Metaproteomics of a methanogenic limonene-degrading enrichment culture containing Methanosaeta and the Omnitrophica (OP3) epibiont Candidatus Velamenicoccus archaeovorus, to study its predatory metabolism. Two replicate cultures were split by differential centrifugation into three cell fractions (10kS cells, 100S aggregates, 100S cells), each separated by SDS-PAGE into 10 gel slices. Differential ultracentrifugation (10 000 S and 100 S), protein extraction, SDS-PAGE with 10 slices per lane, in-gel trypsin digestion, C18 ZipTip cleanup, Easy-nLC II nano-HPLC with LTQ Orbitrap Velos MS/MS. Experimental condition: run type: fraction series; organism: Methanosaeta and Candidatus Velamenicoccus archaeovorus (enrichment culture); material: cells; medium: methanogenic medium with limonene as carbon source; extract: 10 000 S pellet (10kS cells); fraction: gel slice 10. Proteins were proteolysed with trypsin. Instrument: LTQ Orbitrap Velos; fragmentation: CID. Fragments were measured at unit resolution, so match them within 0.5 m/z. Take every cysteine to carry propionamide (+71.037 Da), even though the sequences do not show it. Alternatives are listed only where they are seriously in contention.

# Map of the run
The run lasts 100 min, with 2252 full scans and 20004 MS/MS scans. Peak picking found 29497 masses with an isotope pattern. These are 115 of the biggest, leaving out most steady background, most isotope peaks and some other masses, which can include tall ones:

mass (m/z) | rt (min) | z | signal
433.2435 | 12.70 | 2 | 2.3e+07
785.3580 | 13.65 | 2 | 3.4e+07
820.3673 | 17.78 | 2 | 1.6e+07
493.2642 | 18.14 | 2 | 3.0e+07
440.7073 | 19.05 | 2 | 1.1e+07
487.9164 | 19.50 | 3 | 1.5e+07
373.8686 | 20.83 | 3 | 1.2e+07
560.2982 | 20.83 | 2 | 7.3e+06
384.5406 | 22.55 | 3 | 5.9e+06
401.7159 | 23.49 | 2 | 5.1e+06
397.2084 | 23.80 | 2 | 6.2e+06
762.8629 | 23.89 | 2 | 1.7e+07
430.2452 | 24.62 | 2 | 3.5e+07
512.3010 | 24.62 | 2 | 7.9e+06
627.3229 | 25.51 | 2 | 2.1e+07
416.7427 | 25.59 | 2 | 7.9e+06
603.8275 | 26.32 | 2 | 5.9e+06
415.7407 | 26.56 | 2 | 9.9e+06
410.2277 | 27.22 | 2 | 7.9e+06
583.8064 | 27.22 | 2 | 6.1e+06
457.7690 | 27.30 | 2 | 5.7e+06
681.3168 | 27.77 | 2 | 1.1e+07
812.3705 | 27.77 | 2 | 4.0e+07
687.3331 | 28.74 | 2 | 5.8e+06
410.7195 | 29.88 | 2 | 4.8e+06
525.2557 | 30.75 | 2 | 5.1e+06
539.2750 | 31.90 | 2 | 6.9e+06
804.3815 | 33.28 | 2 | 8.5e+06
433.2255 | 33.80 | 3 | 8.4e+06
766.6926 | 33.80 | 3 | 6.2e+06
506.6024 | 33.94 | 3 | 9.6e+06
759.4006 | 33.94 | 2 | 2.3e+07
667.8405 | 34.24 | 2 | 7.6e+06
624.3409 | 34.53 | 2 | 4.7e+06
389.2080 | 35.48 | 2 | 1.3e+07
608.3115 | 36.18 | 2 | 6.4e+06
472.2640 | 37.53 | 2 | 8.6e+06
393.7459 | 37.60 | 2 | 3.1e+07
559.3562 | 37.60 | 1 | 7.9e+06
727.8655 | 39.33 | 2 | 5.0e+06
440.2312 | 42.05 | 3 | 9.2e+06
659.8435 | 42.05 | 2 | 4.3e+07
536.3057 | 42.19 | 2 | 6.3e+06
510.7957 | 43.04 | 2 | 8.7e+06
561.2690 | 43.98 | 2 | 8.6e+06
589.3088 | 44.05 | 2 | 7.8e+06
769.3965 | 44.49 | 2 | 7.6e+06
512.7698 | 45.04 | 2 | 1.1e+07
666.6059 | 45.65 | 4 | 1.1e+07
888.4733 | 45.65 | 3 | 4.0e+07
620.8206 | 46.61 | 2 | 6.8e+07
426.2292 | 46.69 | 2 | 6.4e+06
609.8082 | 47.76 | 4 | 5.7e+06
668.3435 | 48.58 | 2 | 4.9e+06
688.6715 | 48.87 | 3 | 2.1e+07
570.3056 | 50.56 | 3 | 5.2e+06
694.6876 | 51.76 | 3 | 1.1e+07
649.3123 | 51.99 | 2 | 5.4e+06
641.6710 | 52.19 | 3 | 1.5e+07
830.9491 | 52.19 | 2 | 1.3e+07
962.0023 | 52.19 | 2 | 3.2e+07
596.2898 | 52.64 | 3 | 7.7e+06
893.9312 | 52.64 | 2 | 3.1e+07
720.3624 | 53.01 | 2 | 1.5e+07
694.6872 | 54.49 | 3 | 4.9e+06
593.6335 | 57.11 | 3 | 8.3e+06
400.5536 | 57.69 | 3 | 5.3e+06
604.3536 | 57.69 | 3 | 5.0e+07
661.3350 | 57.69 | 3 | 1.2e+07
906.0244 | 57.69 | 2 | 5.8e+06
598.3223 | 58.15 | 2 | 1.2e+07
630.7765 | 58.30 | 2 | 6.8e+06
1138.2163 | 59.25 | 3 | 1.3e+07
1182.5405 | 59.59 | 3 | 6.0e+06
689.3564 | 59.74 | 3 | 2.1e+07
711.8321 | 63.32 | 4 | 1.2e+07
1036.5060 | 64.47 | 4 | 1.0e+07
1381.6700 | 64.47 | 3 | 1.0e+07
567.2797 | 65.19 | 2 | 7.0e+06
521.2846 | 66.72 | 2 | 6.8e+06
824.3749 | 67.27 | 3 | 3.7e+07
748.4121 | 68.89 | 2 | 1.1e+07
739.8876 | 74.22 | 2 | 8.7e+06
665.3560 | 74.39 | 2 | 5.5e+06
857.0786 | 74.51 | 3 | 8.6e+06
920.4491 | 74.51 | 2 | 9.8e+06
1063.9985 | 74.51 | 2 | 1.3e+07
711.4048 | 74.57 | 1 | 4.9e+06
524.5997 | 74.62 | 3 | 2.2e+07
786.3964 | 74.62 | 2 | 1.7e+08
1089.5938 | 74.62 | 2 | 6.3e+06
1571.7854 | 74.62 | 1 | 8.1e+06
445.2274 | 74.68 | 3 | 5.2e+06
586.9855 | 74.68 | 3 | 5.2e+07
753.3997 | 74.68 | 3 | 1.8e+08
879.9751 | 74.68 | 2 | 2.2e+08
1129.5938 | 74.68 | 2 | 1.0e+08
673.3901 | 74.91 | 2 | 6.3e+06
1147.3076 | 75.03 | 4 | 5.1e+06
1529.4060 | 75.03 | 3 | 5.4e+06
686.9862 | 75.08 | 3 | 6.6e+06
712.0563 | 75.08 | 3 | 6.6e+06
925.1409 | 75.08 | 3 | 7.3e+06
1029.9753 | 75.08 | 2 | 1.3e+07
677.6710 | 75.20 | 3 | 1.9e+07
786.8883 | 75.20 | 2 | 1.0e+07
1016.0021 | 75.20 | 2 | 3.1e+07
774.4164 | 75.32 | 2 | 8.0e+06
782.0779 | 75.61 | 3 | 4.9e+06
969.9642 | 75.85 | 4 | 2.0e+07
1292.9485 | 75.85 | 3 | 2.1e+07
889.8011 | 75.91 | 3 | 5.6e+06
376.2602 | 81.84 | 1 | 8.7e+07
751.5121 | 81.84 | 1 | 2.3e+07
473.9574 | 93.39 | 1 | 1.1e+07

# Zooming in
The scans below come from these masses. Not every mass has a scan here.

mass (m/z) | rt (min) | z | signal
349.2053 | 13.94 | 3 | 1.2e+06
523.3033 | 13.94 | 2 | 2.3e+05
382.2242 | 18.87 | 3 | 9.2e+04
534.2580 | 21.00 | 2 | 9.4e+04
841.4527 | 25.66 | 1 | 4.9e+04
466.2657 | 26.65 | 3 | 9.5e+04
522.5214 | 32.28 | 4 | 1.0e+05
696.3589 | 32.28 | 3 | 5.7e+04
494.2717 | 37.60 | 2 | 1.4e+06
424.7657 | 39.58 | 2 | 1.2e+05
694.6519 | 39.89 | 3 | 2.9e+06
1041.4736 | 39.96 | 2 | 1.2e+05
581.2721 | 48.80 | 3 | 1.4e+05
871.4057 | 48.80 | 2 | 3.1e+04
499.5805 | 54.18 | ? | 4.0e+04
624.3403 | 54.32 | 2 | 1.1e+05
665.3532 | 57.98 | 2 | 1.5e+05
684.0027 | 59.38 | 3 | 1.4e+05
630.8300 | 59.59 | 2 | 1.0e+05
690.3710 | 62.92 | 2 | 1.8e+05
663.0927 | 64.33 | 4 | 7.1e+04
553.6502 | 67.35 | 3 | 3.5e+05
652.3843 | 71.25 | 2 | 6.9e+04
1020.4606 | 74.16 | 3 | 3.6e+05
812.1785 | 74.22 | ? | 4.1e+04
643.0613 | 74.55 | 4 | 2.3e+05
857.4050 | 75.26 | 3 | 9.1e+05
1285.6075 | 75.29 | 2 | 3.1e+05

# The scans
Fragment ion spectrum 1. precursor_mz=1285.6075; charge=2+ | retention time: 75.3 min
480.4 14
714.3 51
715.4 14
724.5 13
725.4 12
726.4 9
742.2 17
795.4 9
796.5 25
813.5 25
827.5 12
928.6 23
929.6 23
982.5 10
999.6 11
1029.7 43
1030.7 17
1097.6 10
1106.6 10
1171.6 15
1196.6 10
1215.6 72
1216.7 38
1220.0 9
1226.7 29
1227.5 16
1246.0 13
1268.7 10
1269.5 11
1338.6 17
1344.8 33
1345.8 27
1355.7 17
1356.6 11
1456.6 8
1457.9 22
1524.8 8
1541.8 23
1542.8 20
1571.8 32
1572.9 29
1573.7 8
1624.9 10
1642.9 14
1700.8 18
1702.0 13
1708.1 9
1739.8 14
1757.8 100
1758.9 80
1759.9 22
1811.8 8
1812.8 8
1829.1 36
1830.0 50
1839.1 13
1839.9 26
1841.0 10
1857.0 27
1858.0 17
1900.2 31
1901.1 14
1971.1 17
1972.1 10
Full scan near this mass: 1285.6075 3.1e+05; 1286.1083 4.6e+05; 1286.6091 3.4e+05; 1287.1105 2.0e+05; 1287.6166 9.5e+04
Annotation: y4 (480.4), y6 +YA (714.3), y7 +L (827.5), y8 +T (928.6), y9 +T (1029.7), y10 +W (1215.6), y11 +E (1344.8), y12 +L (1457.9), y13 +N (1571.8), y14 +E (1700.8), y15 +G (1757.8), y16 +A (1829.1), y17 +A (1900.2), y18 +A (1971.1), y21²⁺ +LQ(+0.98)E (1171.6), b7 (742.2), b8 +A (813.5), b10 +GE (999.6), b12 +NL (1226.7), b13 +E (1355.7), b14 +W (1541.8), b15 +T (1642.9), b17 +TL (1857.0), b7-H2O (724.5), b8-H2O (795.4), b8-NH3 (796.5), b10-NH3 (982.5), b13-NH3 (1338.6), b14-NH3 (1524.8), b15-H2O (1624.9), b17-H2O (1839.1), b17-NH3 (1839.9), y6 iso1 (715.4), y9 iso1 (1030.7), y10 iso1 (1216.7), b12 iso1 (1227.5), y11 iso1 (1345.8), b13 iso1 (1356.6), b14 iso1 (1542.8), y13 iso1 (1572.9), y14 iso1 (1702.0), y15 iso1 (1758.9), y16 iso1 (1830.0), b17-NH3 iso1 (1841.0), b17 iso1 (1858.0), y17 iso1 (1901.1), y18 iso1 (1972.1)
Possible peptides:
1. NNLQ(+0.98)EAAAGENLEWTTLYADFAK 50%
2. NN(+0.98)LQEAAAGENLEWTTLYADFAK 25%
3. N(+0.98)NLQEAAAGENLEWTTLYADFAK 10%
The peaks do not settle the modification site.

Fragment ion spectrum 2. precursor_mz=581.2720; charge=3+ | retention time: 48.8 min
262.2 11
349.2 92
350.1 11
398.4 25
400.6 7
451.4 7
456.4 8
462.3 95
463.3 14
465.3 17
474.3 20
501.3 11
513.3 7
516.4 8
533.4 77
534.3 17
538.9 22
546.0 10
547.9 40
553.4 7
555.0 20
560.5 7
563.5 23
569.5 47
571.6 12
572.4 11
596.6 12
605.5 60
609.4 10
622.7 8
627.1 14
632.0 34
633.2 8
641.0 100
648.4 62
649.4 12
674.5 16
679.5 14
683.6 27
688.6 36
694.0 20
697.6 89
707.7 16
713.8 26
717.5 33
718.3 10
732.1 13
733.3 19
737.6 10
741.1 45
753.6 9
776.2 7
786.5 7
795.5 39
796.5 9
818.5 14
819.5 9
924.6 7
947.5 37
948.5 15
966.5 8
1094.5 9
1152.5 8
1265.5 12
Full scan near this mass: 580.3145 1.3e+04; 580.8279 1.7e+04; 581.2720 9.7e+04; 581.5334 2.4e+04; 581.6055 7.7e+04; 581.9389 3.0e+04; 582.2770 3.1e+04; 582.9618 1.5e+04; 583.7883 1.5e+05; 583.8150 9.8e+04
Annotation: y2 +SR (262.2), y3 +S (349.2), y4 +I (462.3), y5 +A (533.4), y6 +D (648.4), y7 +F (795.5), y7²⁺ (398.4), y8 +E (924.6), y9²⁺ +T (513.3), b4 (501.3), b7 +DTT (818.5), b8 +E (947.5), b8²⁺ (474.3), b9 +F (1094.5), b9²⁺ (547.9), b10²⁺ +D (605.5), b11²⁺ +A (641.0), b12²⁺ +I (697.6), b13²⁺ +S (741.1), y10-H2O²⁺ (555.0), b7-H2O²⁺ (400.6), b8-H2O²⁺ (465.3), b9-H2O²⁺ (538.9), b11-H2O²⁺ (632.0), b12-H2O²⁺ (688.6), b13-H2O²⁺ (732.1), y3 iso1 (350.1), y4 iso1 (463.3), y5 iso1 (534.3), y6 iso1 (649.4), y7 iso1 (796.5), b7 iso1 (819.5), b8 iso1 (948.5)
Possible peptides:
1. KEGWDTTEFDAISSR 99%

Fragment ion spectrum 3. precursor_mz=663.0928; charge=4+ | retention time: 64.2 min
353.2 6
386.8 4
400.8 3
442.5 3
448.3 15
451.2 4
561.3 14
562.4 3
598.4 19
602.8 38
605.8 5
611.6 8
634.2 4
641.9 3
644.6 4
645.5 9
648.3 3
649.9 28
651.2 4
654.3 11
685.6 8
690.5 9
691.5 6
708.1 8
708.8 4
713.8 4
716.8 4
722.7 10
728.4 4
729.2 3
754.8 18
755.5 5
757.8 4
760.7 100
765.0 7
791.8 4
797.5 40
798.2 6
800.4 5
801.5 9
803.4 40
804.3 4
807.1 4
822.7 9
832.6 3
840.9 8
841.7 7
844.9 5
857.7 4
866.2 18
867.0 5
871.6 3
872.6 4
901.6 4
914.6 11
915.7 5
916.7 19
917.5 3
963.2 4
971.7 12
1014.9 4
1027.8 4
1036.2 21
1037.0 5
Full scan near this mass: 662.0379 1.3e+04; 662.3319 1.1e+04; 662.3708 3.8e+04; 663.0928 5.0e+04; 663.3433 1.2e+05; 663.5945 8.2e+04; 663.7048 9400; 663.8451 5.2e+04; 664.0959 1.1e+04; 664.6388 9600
Annotation: y4 (448.3), y6 +EI (690.5), y13²⁺ (765.0), y14²⁺ +D (822.7), y15²⁺ +S (866.2), y16²⁺ +T (916.7), y19³⁺ +HPV (722.7), y20³⁺ +N (760.7), y21³⁺ +Q (803.4), b17³⁺ (654.3), b3-H2O (353.2), b7-H2O (800.4), b16-H2O²⁺ (914.6), b17-H2O²⁺ (971.7), b18-H2O²⁺ (1036.2), y5 or b10²⁺ (561.3), b21³⁺ or b7-NH3 (801.5)
Possible peptides:
1. EIQNHPVTSDILHVDFNEISLTK 99%

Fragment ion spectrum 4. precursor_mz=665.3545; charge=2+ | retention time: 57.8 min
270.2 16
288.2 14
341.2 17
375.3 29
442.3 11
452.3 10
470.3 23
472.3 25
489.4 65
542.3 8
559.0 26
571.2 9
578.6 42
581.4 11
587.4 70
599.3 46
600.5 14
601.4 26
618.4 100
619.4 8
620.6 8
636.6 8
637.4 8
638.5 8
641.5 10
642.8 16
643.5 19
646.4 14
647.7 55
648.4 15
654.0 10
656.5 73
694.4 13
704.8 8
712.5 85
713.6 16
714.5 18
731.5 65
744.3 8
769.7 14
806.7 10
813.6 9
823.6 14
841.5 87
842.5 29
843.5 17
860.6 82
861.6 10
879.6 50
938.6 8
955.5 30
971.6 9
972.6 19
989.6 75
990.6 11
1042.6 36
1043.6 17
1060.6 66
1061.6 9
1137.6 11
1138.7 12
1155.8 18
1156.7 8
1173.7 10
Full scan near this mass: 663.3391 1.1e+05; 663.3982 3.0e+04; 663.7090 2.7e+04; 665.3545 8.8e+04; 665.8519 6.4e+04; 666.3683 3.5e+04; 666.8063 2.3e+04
Annotation: y2 +LR (288.2), y3 +S (375.3), y4 +N (489.4), y5 +E (618.4), y6 +L (731.5), y7 +E (860.6), y8 +E (989.6), y9 +A (1060.6), y10 +L (1173.7), y10²⁺ (587.4), b3 +GVL (270.2), b4 +A (341.2), b5 +E (470.3), b6 +E (599.3), b7 +L (712.5), b8 +E (841.5), b9 +N (955.5), b10 +S (1042.6), b11 +L (1155.8), y4-NH3 (472.3), y5-NH3 (601.4), y8-H2O (971.6), y8-NH3 (972.6), b5-H2O (452.3), b6-H2O (581.4), b7-H2O (694.4), b8-H2O (823.6), b11-H2O (1137.6), b11-NH3 (1138.7), a5 (442.3), parent-H2O²⁺ (656.5), b6 iso1 (600.5), y5 iso1 (619.4), b7 iso1 (713.6), y7 iso1 (861.6), y8 iso1 (990.6), y9 iso1 (1061.6), b11 iso1 (1156.7)
Possible peptides:
1. GVLAEELENSLR 99%

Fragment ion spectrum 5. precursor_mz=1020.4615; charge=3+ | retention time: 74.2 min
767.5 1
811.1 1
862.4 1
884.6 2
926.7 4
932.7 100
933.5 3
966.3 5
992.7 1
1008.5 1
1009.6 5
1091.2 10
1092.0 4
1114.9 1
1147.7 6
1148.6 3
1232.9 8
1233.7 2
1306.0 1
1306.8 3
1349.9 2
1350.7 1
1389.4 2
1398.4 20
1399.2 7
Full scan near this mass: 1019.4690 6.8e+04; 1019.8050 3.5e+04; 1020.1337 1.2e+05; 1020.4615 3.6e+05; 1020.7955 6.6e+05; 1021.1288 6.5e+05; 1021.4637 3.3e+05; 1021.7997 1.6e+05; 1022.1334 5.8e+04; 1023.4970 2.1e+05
Annotation: y19²⁺ (1009.6), y20²⁺ +Y (1091.2), y21²⁺ +I (1147.7), y23²⁺ +GL (1232.9), y26²⁺ +PSF (1398.4), y26³⁺ (932.7)
Possible peptides:
1. YTPSFGLIYSYFSGDADRNSGSNPNSDK 90%

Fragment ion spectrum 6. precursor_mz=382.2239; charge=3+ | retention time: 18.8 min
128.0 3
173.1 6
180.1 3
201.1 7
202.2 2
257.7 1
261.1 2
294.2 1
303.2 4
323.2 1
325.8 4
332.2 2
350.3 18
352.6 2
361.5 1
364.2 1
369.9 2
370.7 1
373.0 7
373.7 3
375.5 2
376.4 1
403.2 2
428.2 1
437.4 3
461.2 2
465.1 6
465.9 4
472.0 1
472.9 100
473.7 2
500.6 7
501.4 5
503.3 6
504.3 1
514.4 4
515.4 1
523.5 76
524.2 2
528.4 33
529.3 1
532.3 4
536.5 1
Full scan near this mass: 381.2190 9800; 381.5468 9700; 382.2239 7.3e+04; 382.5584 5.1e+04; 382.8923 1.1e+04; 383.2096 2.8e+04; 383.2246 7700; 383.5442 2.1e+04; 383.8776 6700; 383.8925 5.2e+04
Annotation: y5 (532.3), y8²⁺ +EVI (437.4), y9²⁺ +A (472.9), y10²⁺ +T (523.5), b2 +VT (201.1), a2 (173.1)
Possible peptides:
1. VTAEVIEAGKK 99%

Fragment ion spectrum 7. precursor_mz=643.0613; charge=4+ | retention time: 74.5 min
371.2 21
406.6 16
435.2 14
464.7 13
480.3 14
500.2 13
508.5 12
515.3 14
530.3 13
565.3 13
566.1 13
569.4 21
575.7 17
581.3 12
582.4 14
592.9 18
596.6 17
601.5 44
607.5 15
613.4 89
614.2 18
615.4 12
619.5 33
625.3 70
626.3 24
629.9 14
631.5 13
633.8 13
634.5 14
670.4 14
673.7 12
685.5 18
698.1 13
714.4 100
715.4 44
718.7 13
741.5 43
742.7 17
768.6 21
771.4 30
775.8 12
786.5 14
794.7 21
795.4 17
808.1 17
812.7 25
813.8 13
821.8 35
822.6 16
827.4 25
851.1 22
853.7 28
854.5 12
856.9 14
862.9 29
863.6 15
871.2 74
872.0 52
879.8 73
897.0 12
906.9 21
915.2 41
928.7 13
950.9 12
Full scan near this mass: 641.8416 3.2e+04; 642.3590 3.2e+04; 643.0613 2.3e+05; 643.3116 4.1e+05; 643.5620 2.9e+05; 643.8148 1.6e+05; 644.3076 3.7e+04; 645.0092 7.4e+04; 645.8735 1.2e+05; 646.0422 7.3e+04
Annotation: y4 (480.3), y6 +YA (714.4), y7 +L (827.4), y13²⁺ (786.5), y14²⁺ +E (851.1), y15²⁺ +G (879.8), y16²⁺ +A (915.2), y17²⁺ +A (950.9), b6 (670.4), b7 +A (741.5), b12²⁺ (613.4), b15²⁺ +EWT (821.8), b5-H2O (581.3), b17²⁺ or y8 (928.7), y6 iso1 (715.4)
Possible peptides:
1. NNLQEAAAGENLEWTTLYADFAK 90%

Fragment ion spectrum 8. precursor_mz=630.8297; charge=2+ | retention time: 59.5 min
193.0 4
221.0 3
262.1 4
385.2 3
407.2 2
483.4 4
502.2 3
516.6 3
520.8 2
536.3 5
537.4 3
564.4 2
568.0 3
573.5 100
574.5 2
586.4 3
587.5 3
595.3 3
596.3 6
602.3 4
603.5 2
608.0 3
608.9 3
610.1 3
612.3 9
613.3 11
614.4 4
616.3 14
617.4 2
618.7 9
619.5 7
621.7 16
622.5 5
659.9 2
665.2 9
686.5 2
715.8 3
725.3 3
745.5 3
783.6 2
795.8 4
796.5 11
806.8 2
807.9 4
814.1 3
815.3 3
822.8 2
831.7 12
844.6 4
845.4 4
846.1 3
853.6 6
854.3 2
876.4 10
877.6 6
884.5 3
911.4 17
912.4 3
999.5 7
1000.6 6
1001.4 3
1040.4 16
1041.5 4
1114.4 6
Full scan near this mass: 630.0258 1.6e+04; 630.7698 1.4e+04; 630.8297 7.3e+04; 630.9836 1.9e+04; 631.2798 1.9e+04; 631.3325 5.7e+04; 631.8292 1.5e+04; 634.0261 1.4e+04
Annotation: none
Possible peptides: unassigned

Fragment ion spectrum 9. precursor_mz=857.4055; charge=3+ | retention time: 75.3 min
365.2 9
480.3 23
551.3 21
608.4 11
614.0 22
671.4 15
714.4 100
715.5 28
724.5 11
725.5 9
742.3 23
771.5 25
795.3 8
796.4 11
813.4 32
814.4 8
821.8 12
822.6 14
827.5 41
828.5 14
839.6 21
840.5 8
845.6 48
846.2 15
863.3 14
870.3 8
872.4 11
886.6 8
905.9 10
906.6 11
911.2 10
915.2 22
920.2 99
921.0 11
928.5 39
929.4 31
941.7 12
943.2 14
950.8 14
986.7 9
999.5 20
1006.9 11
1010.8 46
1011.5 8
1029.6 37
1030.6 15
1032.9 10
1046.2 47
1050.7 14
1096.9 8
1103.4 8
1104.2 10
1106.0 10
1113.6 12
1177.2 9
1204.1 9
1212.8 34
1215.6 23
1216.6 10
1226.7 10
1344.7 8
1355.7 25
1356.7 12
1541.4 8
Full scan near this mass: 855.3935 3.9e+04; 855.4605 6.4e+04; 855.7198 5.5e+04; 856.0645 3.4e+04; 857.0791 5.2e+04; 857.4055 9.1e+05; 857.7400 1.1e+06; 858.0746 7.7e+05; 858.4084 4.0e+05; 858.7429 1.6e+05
Against scan 7, the neutral mass is about 0.98 Da heavier. Recurring here: scan 7's b15²⁺, y4, y6, y7, y16²⁺ and y17²⁺.
Annotation: y3 +FAK (365.2), y4 +D (480.3), y5 +A (551.3), y6 +Y (714.4), y7 +L (827.5), y8 +T (928.5), y9 +T (1029.6), y10 +W (1215.6), y10²⁺ (608.4), y11 +E (1344.7), y16²⁺ (915.2), y17²⁺ +A (950.8), y19²⁺ +EA (1050.7), b6 (671.4), b7 +A (742.3), b8 +A (813.4), b10 +GE (999.5), b11 +N (1113.6), b12 +L (1226.7), b12²⁺ (614.0), b13 +E (1355.7), b14²⁺ +W (771.5), b15²⁺ +T (821.8), b16²⁺ +T (872.4), b18²⁺ +LY (1010.8), b19²⁺ +A (1046.2), b20²⁺ +D (1103.4), b21²⁺ +F (1177.2), b22²⁺ +A (1212.8), b8-H2O (795.3), b8-NH3 (796.4), b17-H2O²⁺ (920.2), y6 iso1 (715.5), b8 iso1 (814.4), y7 iso1 (828.5), y9 iso1 (1030.6), y10 iso1 (1216.6), b13 iso1 (1356.7)
Possible peptides:
1. N(+0.98)NLQEAAAGENLEWTTLYADFAK 55%
2. NN(+0.98)LQEAAAGENLEWTTLYADFAK 30%
3. NNLQ(+0.98)EAAAGENLEWTTLYADFAK 10%
The peaks do not settle the modification site.

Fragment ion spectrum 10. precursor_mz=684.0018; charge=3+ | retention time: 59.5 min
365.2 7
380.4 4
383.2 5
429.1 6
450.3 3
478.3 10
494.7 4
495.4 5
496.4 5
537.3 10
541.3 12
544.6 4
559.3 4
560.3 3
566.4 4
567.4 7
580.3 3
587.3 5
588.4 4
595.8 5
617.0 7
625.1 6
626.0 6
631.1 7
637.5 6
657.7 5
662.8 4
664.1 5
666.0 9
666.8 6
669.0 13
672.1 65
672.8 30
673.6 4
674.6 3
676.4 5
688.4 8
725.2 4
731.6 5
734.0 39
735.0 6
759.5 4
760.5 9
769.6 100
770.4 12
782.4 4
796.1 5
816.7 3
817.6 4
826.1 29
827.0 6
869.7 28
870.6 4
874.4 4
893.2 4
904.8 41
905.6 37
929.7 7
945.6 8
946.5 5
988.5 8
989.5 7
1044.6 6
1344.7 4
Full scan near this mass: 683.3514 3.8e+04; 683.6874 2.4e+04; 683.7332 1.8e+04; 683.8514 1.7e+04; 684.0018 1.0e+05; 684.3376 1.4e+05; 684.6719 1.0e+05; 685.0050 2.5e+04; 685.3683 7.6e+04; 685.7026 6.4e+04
Annotation: y5 (541.3), y6 +F (688.4), y7 +A (759.5), y8 +D (874.4), y9 +N (988.5), y11²⁺ +YV (626.0), y12²⁺ +T (676.4), y13²⁺ +D (734.0), y14²⁺ +A (769.6), y15²⁺ +L (826.1), y16²⁺ +S (869.7), y17²⁺ +A (904.8), y3-H2O (365.2), y14-H2O²⁺ (760.5), b6-H2O (566.4), b6-NH3 (567.4), b8-H2O (782.4), b13-H2O²⁺ (672.8)
Possible peptides:
1. QLASLADTYVNDAFGTAHR 99%

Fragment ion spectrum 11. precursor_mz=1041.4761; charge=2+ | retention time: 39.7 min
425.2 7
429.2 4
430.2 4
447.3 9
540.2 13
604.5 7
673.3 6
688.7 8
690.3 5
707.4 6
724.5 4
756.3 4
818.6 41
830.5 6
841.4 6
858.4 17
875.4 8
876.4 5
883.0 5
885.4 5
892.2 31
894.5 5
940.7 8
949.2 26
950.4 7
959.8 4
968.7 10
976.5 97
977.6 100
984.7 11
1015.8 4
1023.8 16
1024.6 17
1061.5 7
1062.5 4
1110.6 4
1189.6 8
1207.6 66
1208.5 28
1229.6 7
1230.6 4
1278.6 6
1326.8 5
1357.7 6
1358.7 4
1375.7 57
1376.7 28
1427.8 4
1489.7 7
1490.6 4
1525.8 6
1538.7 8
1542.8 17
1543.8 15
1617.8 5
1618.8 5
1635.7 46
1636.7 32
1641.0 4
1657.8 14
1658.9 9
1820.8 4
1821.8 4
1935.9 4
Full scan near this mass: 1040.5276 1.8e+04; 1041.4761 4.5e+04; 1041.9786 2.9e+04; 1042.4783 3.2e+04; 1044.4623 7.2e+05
Annotation: y3 +YDK (425.2), y4 +D (540.2), y6 +TD (756.3), y7 +E (885.4), y9 +PK (1110.6), y10 +P (1207.6), y10²⁺ (604.5), y11 +A (1278.6), y12 +P (1375.7), y13 +Y (1538.7), y14 +P (1635.7), y14²⁺ (818.6), y15²⁺ +F (892.2), y16²⁺ +N (949.2), y17²⁺ +A (984.7), b4 (447.3), b6 +PY (707.4), b8 +PA (875.4), b12 (1326.8), b13 +T (1427.8), b14 +D (1542.8), b15 +D (1657.8), b16 +Y (1820.8), b17 +D (1935.9), b17²⁺ (968.7), y10-H2O (1189.6), y12-H2O (1357.7), y14-H2O (1617.8), y15-H2O²⁺ (883.0), b4-H2O (429.2), b6-NH3 (690.3), b8-NH3 (858.4), b14-NH3 (1525.8), b8 iso1 (876.4), y10 iso1 (1208.5), y12 iso1 (1376.7), b14 iso1 (1543.8), y14 iso1 (1636.7), b15 iso1 (1658.9), b16 iso1 (1821.8)
Possible peptides:
1. NANFPYPAPPKETDDYDK 99%

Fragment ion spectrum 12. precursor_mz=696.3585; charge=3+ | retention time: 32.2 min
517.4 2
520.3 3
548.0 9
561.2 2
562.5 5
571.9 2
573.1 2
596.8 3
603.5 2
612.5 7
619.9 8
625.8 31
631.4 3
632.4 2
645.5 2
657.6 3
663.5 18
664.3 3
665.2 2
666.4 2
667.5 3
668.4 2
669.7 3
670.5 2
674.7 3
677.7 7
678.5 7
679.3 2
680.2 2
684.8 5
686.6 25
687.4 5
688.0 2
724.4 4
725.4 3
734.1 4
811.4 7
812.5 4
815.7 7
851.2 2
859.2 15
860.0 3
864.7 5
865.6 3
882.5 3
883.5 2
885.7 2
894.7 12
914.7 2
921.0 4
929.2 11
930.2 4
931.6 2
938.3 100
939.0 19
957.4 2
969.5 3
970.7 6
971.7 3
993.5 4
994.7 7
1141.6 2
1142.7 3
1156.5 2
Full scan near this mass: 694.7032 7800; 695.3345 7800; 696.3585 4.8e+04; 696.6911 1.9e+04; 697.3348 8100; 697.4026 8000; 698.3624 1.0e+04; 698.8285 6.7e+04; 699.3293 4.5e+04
Annotation: y6 (645.5), y9 +GND (931.6), y10²⁺ +Y (548.0), y15²⁺ (859.2), y16²⁺ +A (894.7), y17²⁺ +S (938.3), y17³⁺ (625.8), y18³⁺ +L (663.5), b9 (993.5), b10 +Y (1156.5), y17-H2O²⁺ (929.2)
Possible peptides:
1. VLSASYKDEYGNDKASVLK 99%

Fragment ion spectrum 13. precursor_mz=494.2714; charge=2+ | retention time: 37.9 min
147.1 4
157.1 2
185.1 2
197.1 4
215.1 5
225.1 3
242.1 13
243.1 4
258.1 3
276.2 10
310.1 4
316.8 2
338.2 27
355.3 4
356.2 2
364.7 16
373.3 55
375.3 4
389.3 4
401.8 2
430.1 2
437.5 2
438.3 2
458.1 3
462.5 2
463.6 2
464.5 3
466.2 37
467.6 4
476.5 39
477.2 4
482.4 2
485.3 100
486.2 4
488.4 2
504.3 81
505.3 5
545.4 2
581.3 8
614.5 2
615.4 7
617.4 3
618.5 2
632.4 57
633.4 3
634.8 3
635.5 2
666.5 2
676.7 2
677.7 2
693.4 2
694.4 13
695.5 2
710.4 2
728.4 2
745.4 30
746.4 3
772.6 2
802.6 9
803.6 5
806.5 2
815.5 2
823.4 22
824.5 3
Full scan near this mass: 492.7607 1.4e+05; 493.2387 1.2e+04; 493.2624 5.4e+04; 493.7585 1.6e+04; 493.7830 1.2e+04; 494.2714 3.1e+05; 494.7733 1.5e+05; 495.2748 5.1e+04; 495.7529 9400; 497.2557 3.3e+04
Annotation: y1 +K (147.1), y2 +E (276.2), y3 +I (389.3), y4 +D (504.3), y5 +Q (632.4), y6 +L (745.4), y6²⁺ (373.3), y2-H2O (258.1), y5-NH3 (615.4), y6-NH3 (728.4), b2-H2O (225.1), b3-H2O (338.2), b4-H2O (466.2), b5-H2O (581.3), b6-H2O (694.4), b7-H2O (823.4), a2 (215.1), parent-H2O²⁺ (485.3), y4 iso1 (505.3), y5 iso1 (633.4), y6 iso1 (746.4)
Possible peptides:
1. EILQDIEK 99%

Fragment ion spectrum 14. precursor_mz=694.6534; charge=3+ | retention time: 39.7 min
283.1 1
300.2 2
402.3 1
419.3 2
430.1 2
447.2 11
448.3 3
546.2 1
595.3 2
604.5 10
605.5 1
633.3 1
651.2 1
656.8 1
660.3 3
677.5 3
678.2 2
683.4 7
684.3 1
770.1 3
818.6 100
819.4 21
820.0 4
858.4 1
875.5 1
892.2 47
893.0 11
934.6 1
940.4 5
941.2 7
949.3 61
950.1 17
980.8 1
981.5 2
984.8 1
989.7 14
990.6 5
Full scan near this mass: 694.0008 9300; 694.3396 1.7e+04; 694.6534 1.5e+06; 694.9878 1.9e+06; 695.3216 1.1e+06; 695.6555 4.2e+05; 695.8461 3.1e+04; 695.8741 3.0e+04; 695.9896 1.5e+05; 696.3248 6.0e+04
Same neutral mass as scan 11, in a different charge state and at about the same time. The peaks in common include that scan's b4, y10²⁺, y14²⁺, y15²⁺ and y16²⁺.
Annotation: y10²⁺ (604.5), y13²⁺ +YPA (770.1), y14²⁺ +P (818.6), y15²⁺ +F (892.2), y16²⁺ +N (949.3), b4 (447.2), a4 (419.3), b4 iso1 (448.3)
Possible peptides:
1. NANFPYPAPPKETDDYDK 90%

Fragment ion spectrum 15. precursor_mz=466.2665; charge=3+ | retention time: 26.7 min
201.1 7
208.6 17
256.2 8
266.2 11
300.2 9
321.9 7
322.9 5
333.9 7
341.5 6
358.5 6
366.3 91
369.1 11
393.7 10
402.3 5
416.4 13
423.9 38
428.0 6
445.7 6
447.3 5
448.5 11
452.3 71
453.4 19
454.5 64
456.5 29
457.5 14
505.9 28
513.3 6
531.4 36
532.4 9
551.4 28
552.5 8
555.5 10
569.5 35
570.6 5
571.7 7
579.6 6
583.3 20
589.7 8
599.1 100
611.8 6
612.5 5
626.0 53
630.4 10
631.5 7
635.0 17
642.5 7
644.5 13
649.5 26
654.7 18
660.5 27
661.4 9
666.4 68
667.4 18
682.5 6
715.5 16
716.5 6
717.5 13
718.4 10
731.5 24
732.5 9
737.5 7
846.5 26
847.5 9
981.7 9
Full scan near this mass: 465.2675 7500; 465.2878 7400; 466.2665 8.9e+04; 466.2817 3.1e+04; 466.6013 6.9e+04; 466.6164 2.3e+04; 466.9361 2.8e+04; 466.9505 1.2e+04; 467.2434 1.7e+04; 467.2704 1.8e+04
Annotation: y3 +RIK (416.4), y4 +D (531.4), y4²⁺ (266.2), y5 +E (660.5), y6 +A (731.5), y6²⁺ (366.3), y7 +D (846.5), y7²⁺ (423.9), y10²⁺ +PVV (571.7), b2 +RV (256.2), b4 +PV (452.3), b5 +V (551.4), b6 +D (666.4), b6²⁺ (333.9), b7 +A (737.5), b9 +ED (981.7), b10²⁺ +R (569.5), b11²⁺ +I (626.0), y4-H2O (513.3), y5-H2O (642.5), b4 iso1 (453.4), y4 iso1 (532.4), b5 iso1 (552.5), y5 iso1 (661.4), b6 iso1 (667.4), y6 iso1 (732.5), y7 iso1 (847.5)
Possible peptides:
1. RVPVVDAEDRIK 99%

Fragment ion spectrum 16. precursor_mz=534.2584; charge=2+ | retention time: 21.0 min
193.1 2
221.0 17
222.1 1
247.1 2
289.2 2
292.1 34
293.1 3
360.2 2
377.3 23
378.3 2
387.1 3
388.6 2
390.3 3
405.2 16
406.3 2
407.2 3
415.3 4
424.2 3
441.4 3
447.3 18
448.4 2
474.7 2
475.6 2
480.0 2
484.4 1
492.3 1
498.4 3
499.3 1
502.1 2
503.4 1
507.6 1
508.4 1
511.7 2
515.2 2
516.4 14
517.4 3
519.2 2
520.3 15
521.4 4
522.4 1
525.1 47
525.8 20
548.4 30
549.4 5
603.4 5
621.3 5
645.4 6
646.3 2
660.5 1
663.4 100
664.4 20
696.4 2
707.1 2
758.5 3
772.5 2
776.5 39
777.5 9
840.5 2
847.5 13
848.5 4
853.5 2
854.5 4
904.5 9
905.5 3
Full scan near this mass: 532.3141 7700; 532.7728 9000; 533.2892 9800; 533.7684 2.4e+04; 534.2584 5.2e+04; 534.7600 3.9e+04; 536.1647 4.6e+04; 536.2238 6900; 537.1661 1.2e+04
Annotation: y2 +NR (289.2), y3 +T (390.3), y4 +G (447.3), y5 +T (548.4), y6 +D (663.4), y7 +I (776.5), y8 +A (847.5), y8²⁺ (424.2), y9 +G (904.5), b2 +YG (221.0), b3 +A (292.1), b4 +I (405.2), b5 +D (520.3), b6 +T (621.3), y6-H2O (645.4), y7-H2O (758.5), b6-H2O (603.4), a4 (377.3), parent-H2O²⁺ (525.1), b4 iso1 (406.3), y4 iso1 (448.4), b5 iso1 (521.4), y5 iso1 (549.4), y6 iso1 (664.4), y7 iso1 (777.5), y8 iso1 (848.5), y9 iso1 (905.5)
Possible peptides:
1. YGAIDTGTNR 99%

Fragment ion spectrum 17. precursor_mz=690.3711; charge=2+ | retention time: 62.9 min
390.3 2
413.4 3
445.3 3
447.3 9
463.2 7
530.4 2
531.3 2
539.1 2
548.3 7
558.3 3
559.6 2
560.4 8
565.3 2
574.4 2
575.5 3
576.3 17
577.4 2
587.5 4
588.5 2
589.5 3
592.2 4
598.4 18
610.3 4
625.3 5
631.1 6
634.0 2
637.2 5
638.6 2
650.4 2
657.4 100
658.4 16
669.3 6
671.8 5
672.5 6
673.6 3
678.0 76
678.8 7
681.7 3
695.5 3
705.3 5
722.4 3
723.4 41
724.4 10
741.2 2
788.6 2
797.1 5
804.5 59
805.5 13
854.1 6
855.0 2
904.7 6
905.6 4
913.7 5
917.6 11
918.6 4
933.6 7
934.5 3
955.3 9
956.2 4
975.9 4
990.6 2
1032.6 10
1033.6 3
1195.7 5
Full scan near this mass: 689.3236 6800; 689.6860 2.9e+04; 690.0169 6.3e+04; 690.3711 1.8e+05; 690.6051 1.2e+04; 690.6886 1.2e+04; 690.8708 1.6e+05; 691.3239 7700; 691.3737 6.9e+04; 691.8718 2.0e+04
Annotation: y4 (390.3), y5 +G (447.3), y6 +I (560.4), y7 +P (657.4), y8 +F (804.5), y9 +L (917.6), y10 +D (1032.6), y11 +Y (1195.7), y11²⁺ (598.4), b4 (463.2), b5 +L (576.3), b6 +F (723.4), b8 +PI (933.6), b9 +G (990.6), b4-H2O (445.3), b5-H2O (558.3), b6-H2O (705.3), a5 (548.3), a6 (695.5), b5 iso1 (577.4), y7 iso1 (658.4), b6 iso1 (724.4), y8 iso1 (805.5), y9 iso1 (918.6), b8 iso1 (934.5), y10 iso1 (1033.6)
Possible peptides:
1. LAYDLFPIGGGTR 99%

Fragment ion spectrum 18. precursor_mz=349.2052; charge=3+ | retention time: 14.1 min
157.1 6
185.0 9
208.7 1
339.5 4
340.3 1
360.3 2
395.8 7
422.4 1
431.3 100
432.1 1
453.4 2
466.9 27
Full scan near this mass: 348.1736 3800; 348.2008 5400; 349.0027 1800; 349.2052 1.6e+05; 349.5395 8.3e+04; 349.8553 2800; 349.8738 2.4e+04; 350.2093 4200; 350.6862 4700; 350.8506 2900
Annotation: y6²⁺ (360.3), y7²⁺ +A (395.8), y8²⁺ +A (431.3), y9²⁺ +A (466.9), b2 +LA (185.0)
Possible peptides:
1. LAAASSEIKR 99%

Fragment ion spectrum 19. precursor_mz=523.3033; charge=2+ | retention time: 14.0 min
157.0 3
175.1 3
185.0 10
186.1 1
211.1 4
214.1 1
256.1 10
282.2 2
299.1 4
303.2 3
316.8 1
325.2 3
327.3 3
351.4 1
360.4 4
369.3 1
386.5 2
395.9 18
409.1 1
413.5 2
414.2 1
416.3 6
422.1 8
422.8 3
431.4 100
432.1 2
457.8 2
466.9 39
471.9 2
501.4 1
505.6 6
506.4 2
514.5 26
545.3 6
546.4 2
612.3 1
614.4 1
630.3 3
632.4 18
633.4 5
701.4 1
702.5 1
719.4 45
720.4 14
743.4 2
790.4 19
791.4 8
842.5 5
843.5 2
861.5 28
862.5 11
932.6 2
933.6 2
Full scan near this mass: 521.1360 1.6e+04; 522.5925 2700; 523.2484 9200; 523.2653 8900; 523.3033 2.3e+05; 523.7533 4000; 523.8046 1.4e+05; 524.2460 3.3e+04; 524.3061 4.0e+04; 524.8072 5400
The same neutral mass as scan 18, at another charge and at about the same time. The peaks in common include that scan's b2, y6²⁺, y7²⁺, y8²⁺ and y9²⁺.
Annotation: y1 +R (175.1), y2 +K (303.2), y3 +I (416.3), y4 +E (545.3), y5 +S (632.4), y6 +S (719.4), y6²⁺ (360.4), y7 +A (790.4), y7²⁺ (395.9), y8 +A (861.5), y8²⁺ (431.4), y9 +A (932.6), y9²⁺ (466.9), b2 +LA (185.0), b3 +A (256.1), b4 +A (327.3), b5 +S (414.2), b7 +SE (630.3), b8 +I (743.4), b7-H2O (612.3), a4 (299.1), parent-H2O²⁺ (514.5), y4 iso1 (546.4), y5 iso1 (633.4), y6 iso1 (720.4), y7 iso1 (791.4), y8 iso1 (862.5), y9 iso1 (933.6)
Possible peptides:
1. LAAASSEIKR 99%

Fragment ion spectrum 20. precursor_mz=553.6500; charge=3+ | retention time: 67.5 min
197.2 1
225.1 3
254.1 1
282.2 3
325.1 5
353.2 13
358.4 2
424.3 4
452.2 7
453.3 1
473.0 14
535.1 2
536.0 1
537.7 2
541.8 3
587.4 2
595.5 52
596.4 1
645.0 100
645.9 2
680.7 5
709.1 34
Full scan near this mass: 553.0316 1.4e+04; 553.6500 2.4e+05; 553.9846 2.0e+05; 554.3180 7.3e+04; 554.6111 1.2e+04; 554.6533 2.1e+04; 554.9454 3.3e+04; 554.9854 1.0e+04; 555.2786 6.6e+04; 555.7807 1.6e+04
Annotation: y5 (587.4), y10²⁺ (595.5), y11²⁺ +V (645.0), y12²⁺ +A (680.7), y13²⁺ +G (709.1), b2-H2O (225.1), b3-H2O (282.2), b5-H2O (452.2), b4-H2O or y9-H2O³⁺ (353.2), b9²⁺ or y13³⁺ (473.0), b5-H2O iso1 (453.3)
Possible peptides:
1. ELGAVDFLVKPLETK 99%

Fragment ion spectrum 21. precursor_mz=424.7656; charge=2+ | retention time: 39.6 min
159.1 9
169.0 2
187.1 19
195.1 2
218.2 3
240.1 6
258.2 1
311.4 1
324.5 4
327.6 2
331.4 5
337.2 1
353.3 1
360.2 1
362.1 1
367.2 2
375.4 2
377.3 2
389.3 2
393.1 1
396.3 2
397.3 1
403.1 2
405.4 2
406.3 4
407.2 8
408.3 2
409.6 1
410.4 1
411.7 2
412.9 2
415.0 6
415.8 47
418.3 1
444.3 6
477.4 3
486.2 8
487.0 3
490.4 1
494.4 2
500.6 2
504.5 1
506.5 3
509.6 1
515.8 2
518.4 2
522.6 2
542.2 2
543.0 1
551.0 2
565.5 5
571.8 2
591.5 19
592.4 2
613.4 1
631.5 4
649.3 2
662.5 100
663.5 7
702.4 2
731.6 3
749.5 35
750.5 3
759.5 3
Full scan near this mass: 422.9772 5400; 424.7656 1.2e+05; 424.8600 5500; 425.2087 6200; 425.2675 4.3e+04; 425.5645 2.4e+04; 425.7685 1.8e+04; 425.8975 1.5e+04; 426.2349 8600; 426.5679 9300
Annotation: y2 +AK (218.2), y4 +IL (444.3), y5 +F (591.5), y6 +A (662.5), y7 +S (749.5), y7²⁺ (375.4), b2 +VS (187.1), b6 (631.5), b7 +A (702.4), y7-H2O (731.6), b3-H2O (240.1), a2 (159.1), a4 (377.3), parent-H2O²⁺ (415.8), y5 iso1 (592.4), y6 iso1 (663.5), y7 iso1 (750.5)
Possible peptides:
1. VSAFILAK 99%

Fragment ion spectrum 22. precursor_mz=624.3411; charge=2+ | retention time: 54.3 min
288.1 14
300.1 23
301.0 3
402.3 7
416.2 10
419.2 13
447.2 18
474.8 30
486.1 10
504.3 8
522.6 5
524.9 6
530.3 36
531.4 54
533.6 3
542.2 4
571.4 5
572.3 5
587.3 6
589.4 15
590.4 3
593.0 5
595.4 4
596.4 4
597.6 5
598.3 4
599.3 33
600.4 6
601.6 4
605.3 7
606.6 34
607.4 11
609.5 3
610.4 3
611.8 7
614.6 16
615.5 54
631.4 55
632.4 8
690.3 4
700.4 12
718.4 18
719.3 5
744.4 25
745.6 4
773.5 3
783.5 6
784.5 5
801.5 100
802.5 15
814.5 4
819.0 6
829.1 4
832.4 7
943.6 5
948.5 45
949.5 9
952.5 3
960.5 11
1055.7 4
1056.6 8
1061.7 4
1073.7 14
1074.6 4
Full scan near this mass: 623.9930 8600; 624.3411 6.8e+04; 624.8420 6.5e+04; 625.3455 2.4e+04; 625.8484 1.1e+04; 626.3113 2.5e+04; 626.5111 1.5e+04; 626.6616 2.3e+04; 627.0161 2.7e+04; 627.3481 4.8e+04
Annotation: y2 +LR (288.1), y3 +Q (416.2), y4 +N (530.3), y5 +T (631.4), y6 +L (744.4), y7 +G (801.5), y8 +F (948.5), y8²⁺ (474.8), y9 +L (1061.7), y9²⁺ (531.4), b3 +GEL (300.1), b4 +F (447.2), b5 +G (504.3), b7 +LT (718.4), b8 +N (832.4), b9 +Q (960.5), b10 +L (1073.7), y7-H2O (783.5), b6-H2O (599.3), b7-H2O (700.4), b8-H2O (814.5), b10-H2O (1055.7), b10-NH3 (1056.6), a4 (419.2), a6 (589.4), parent-H2O²⁺ (615.5), b6-H2O iso1 (600.4), y5 iso1 (632.4), b7 iso1 (719.3), y6 iso1 (745.6), y7 iso1 (802.5), y8 iso1 (949.5), b10 iso1 (1074.6)
Possible peptides:
1. GELFGLTNQLR 99%

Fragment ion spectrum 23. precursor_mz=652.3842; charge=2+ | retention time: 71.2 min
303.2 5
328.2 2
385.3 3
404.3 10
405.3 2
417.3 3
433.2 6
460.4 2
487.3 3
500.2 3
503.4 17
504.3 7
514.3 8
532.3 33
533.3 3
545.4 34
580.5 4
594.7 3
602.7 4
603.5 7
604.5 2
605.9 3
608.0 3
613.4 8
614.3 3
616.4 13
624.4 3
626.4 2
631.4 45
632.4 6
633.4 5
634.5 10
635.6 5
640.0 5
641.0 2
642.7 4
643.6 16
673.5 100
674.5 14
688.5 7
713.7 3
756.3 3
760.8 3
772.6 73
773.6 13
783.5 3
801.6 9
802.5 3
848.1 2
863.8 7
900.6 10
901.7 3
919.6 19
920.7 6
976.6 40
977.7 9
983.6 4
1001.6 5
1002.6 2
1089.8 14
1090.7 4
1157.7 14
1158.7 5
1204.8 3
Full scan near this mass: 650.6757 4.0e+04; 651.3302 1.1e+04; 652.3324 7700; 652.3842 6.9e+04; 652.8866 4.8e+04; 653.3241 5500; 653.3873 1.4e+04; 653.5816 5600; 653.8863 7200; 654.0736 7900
Annotation: y3 +GVK (303.2), y4 +T (404.3), y5 +V (503.4), y6 +I (616.4), y7 +G (673.5), y8 +V (772.6), y9 +F (919.6), y9²⁺ (460.4), y10 +G (976.6), y11 +L (1089.8), y11²⁺ (545.4), y12 +D (1204.8), b3 +VDL (328.2), b4 +G (385.3), b5 +F (532.3), b6 +V (631.4), b7 +G (688.5), b8 +I (801.6), b9 +V (900.6), b10 +T (1001.6), b12 +GV (1157.7), b5-H2O (514.3), b6-H2O (613.4), b8-H2O (783.5), b10-H2O (983.6), parent-H2O²⁺ (643.6), y4 iso1 (405.3), b5 iso1 (533.3), b6-H2O iso1 (614.3), b6 iso1 (632.4), y7 iso1 (674.5), y8 iso1 (773.6), b8 iso1 (802.5), b9 iso1 (901.7), y9 iso1 (920.7), y10 iso1 (977.7), b10 iso1 (1002.6), y11 iso1 (1090.7), b12 iso1 (1158.7)
Possible peptides:
1. VDLGFVGIVTGVK 99%

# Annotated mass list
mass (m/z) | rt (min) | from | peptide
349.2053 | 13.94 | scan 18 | LAAASSEIKR
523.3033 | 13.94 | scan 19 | LAAASSEIKR
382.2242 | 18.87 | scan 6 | VTAEVIEAGKK
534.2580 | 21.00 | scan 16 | YGAIDTGTNR
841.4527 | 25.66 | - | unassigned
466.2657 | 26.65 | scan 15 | RVPVVDAEDRIK
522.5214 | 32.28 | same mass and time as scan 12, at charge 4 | VLSASYKDEYGNDKASVLK
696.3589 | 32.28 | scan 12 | VLSASYKDEYGNDKASVLK
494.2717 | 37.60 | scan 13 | EILQDIEK
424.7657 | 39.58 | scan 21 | VSAFILAK
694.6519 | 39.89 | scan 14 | NANFPYPAPPKETDDYDK
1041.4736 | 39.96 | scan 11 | NANFPYPAPPKETDDYDK
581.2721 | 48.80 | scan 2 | KEGWDTTEFDAISSR
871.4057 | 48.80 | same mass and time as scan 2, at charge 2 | KEGWDTTEFDAISSR
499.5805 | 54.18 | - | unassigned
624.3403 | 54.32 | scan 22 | GELFGLTNQLR
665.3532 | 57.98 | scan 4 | GVLAEELENSLR
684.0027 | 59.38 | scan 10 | QLASLADTYVNDAFGTAHR
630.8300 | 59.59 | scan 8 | unassigned
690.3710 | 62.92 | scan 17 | LAYDLFPIGGGTR
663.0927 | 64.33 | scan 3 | EIQNHPVTSDILHVDFNEISLTK
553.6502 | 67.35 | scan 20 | ELGAVDFLVKPLETK
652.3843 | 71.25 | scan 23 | VDLGFVGIVTGVK
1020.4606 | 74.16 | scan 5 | YTPSFGLIYSYFSGDADRNSGSNPNSDK
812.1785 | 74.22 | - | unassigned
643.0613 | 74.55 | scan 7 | NNLQEAAAGENLEWTTLYADFAK
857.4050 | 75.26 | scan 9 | N(+0.98)NLQEAAAGENLEWTTLYADFAK (site uncertain)
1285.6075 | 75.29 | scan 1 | NNLQ(+0.98)EAAAGENLEWTTLYADFAK (site uncertain)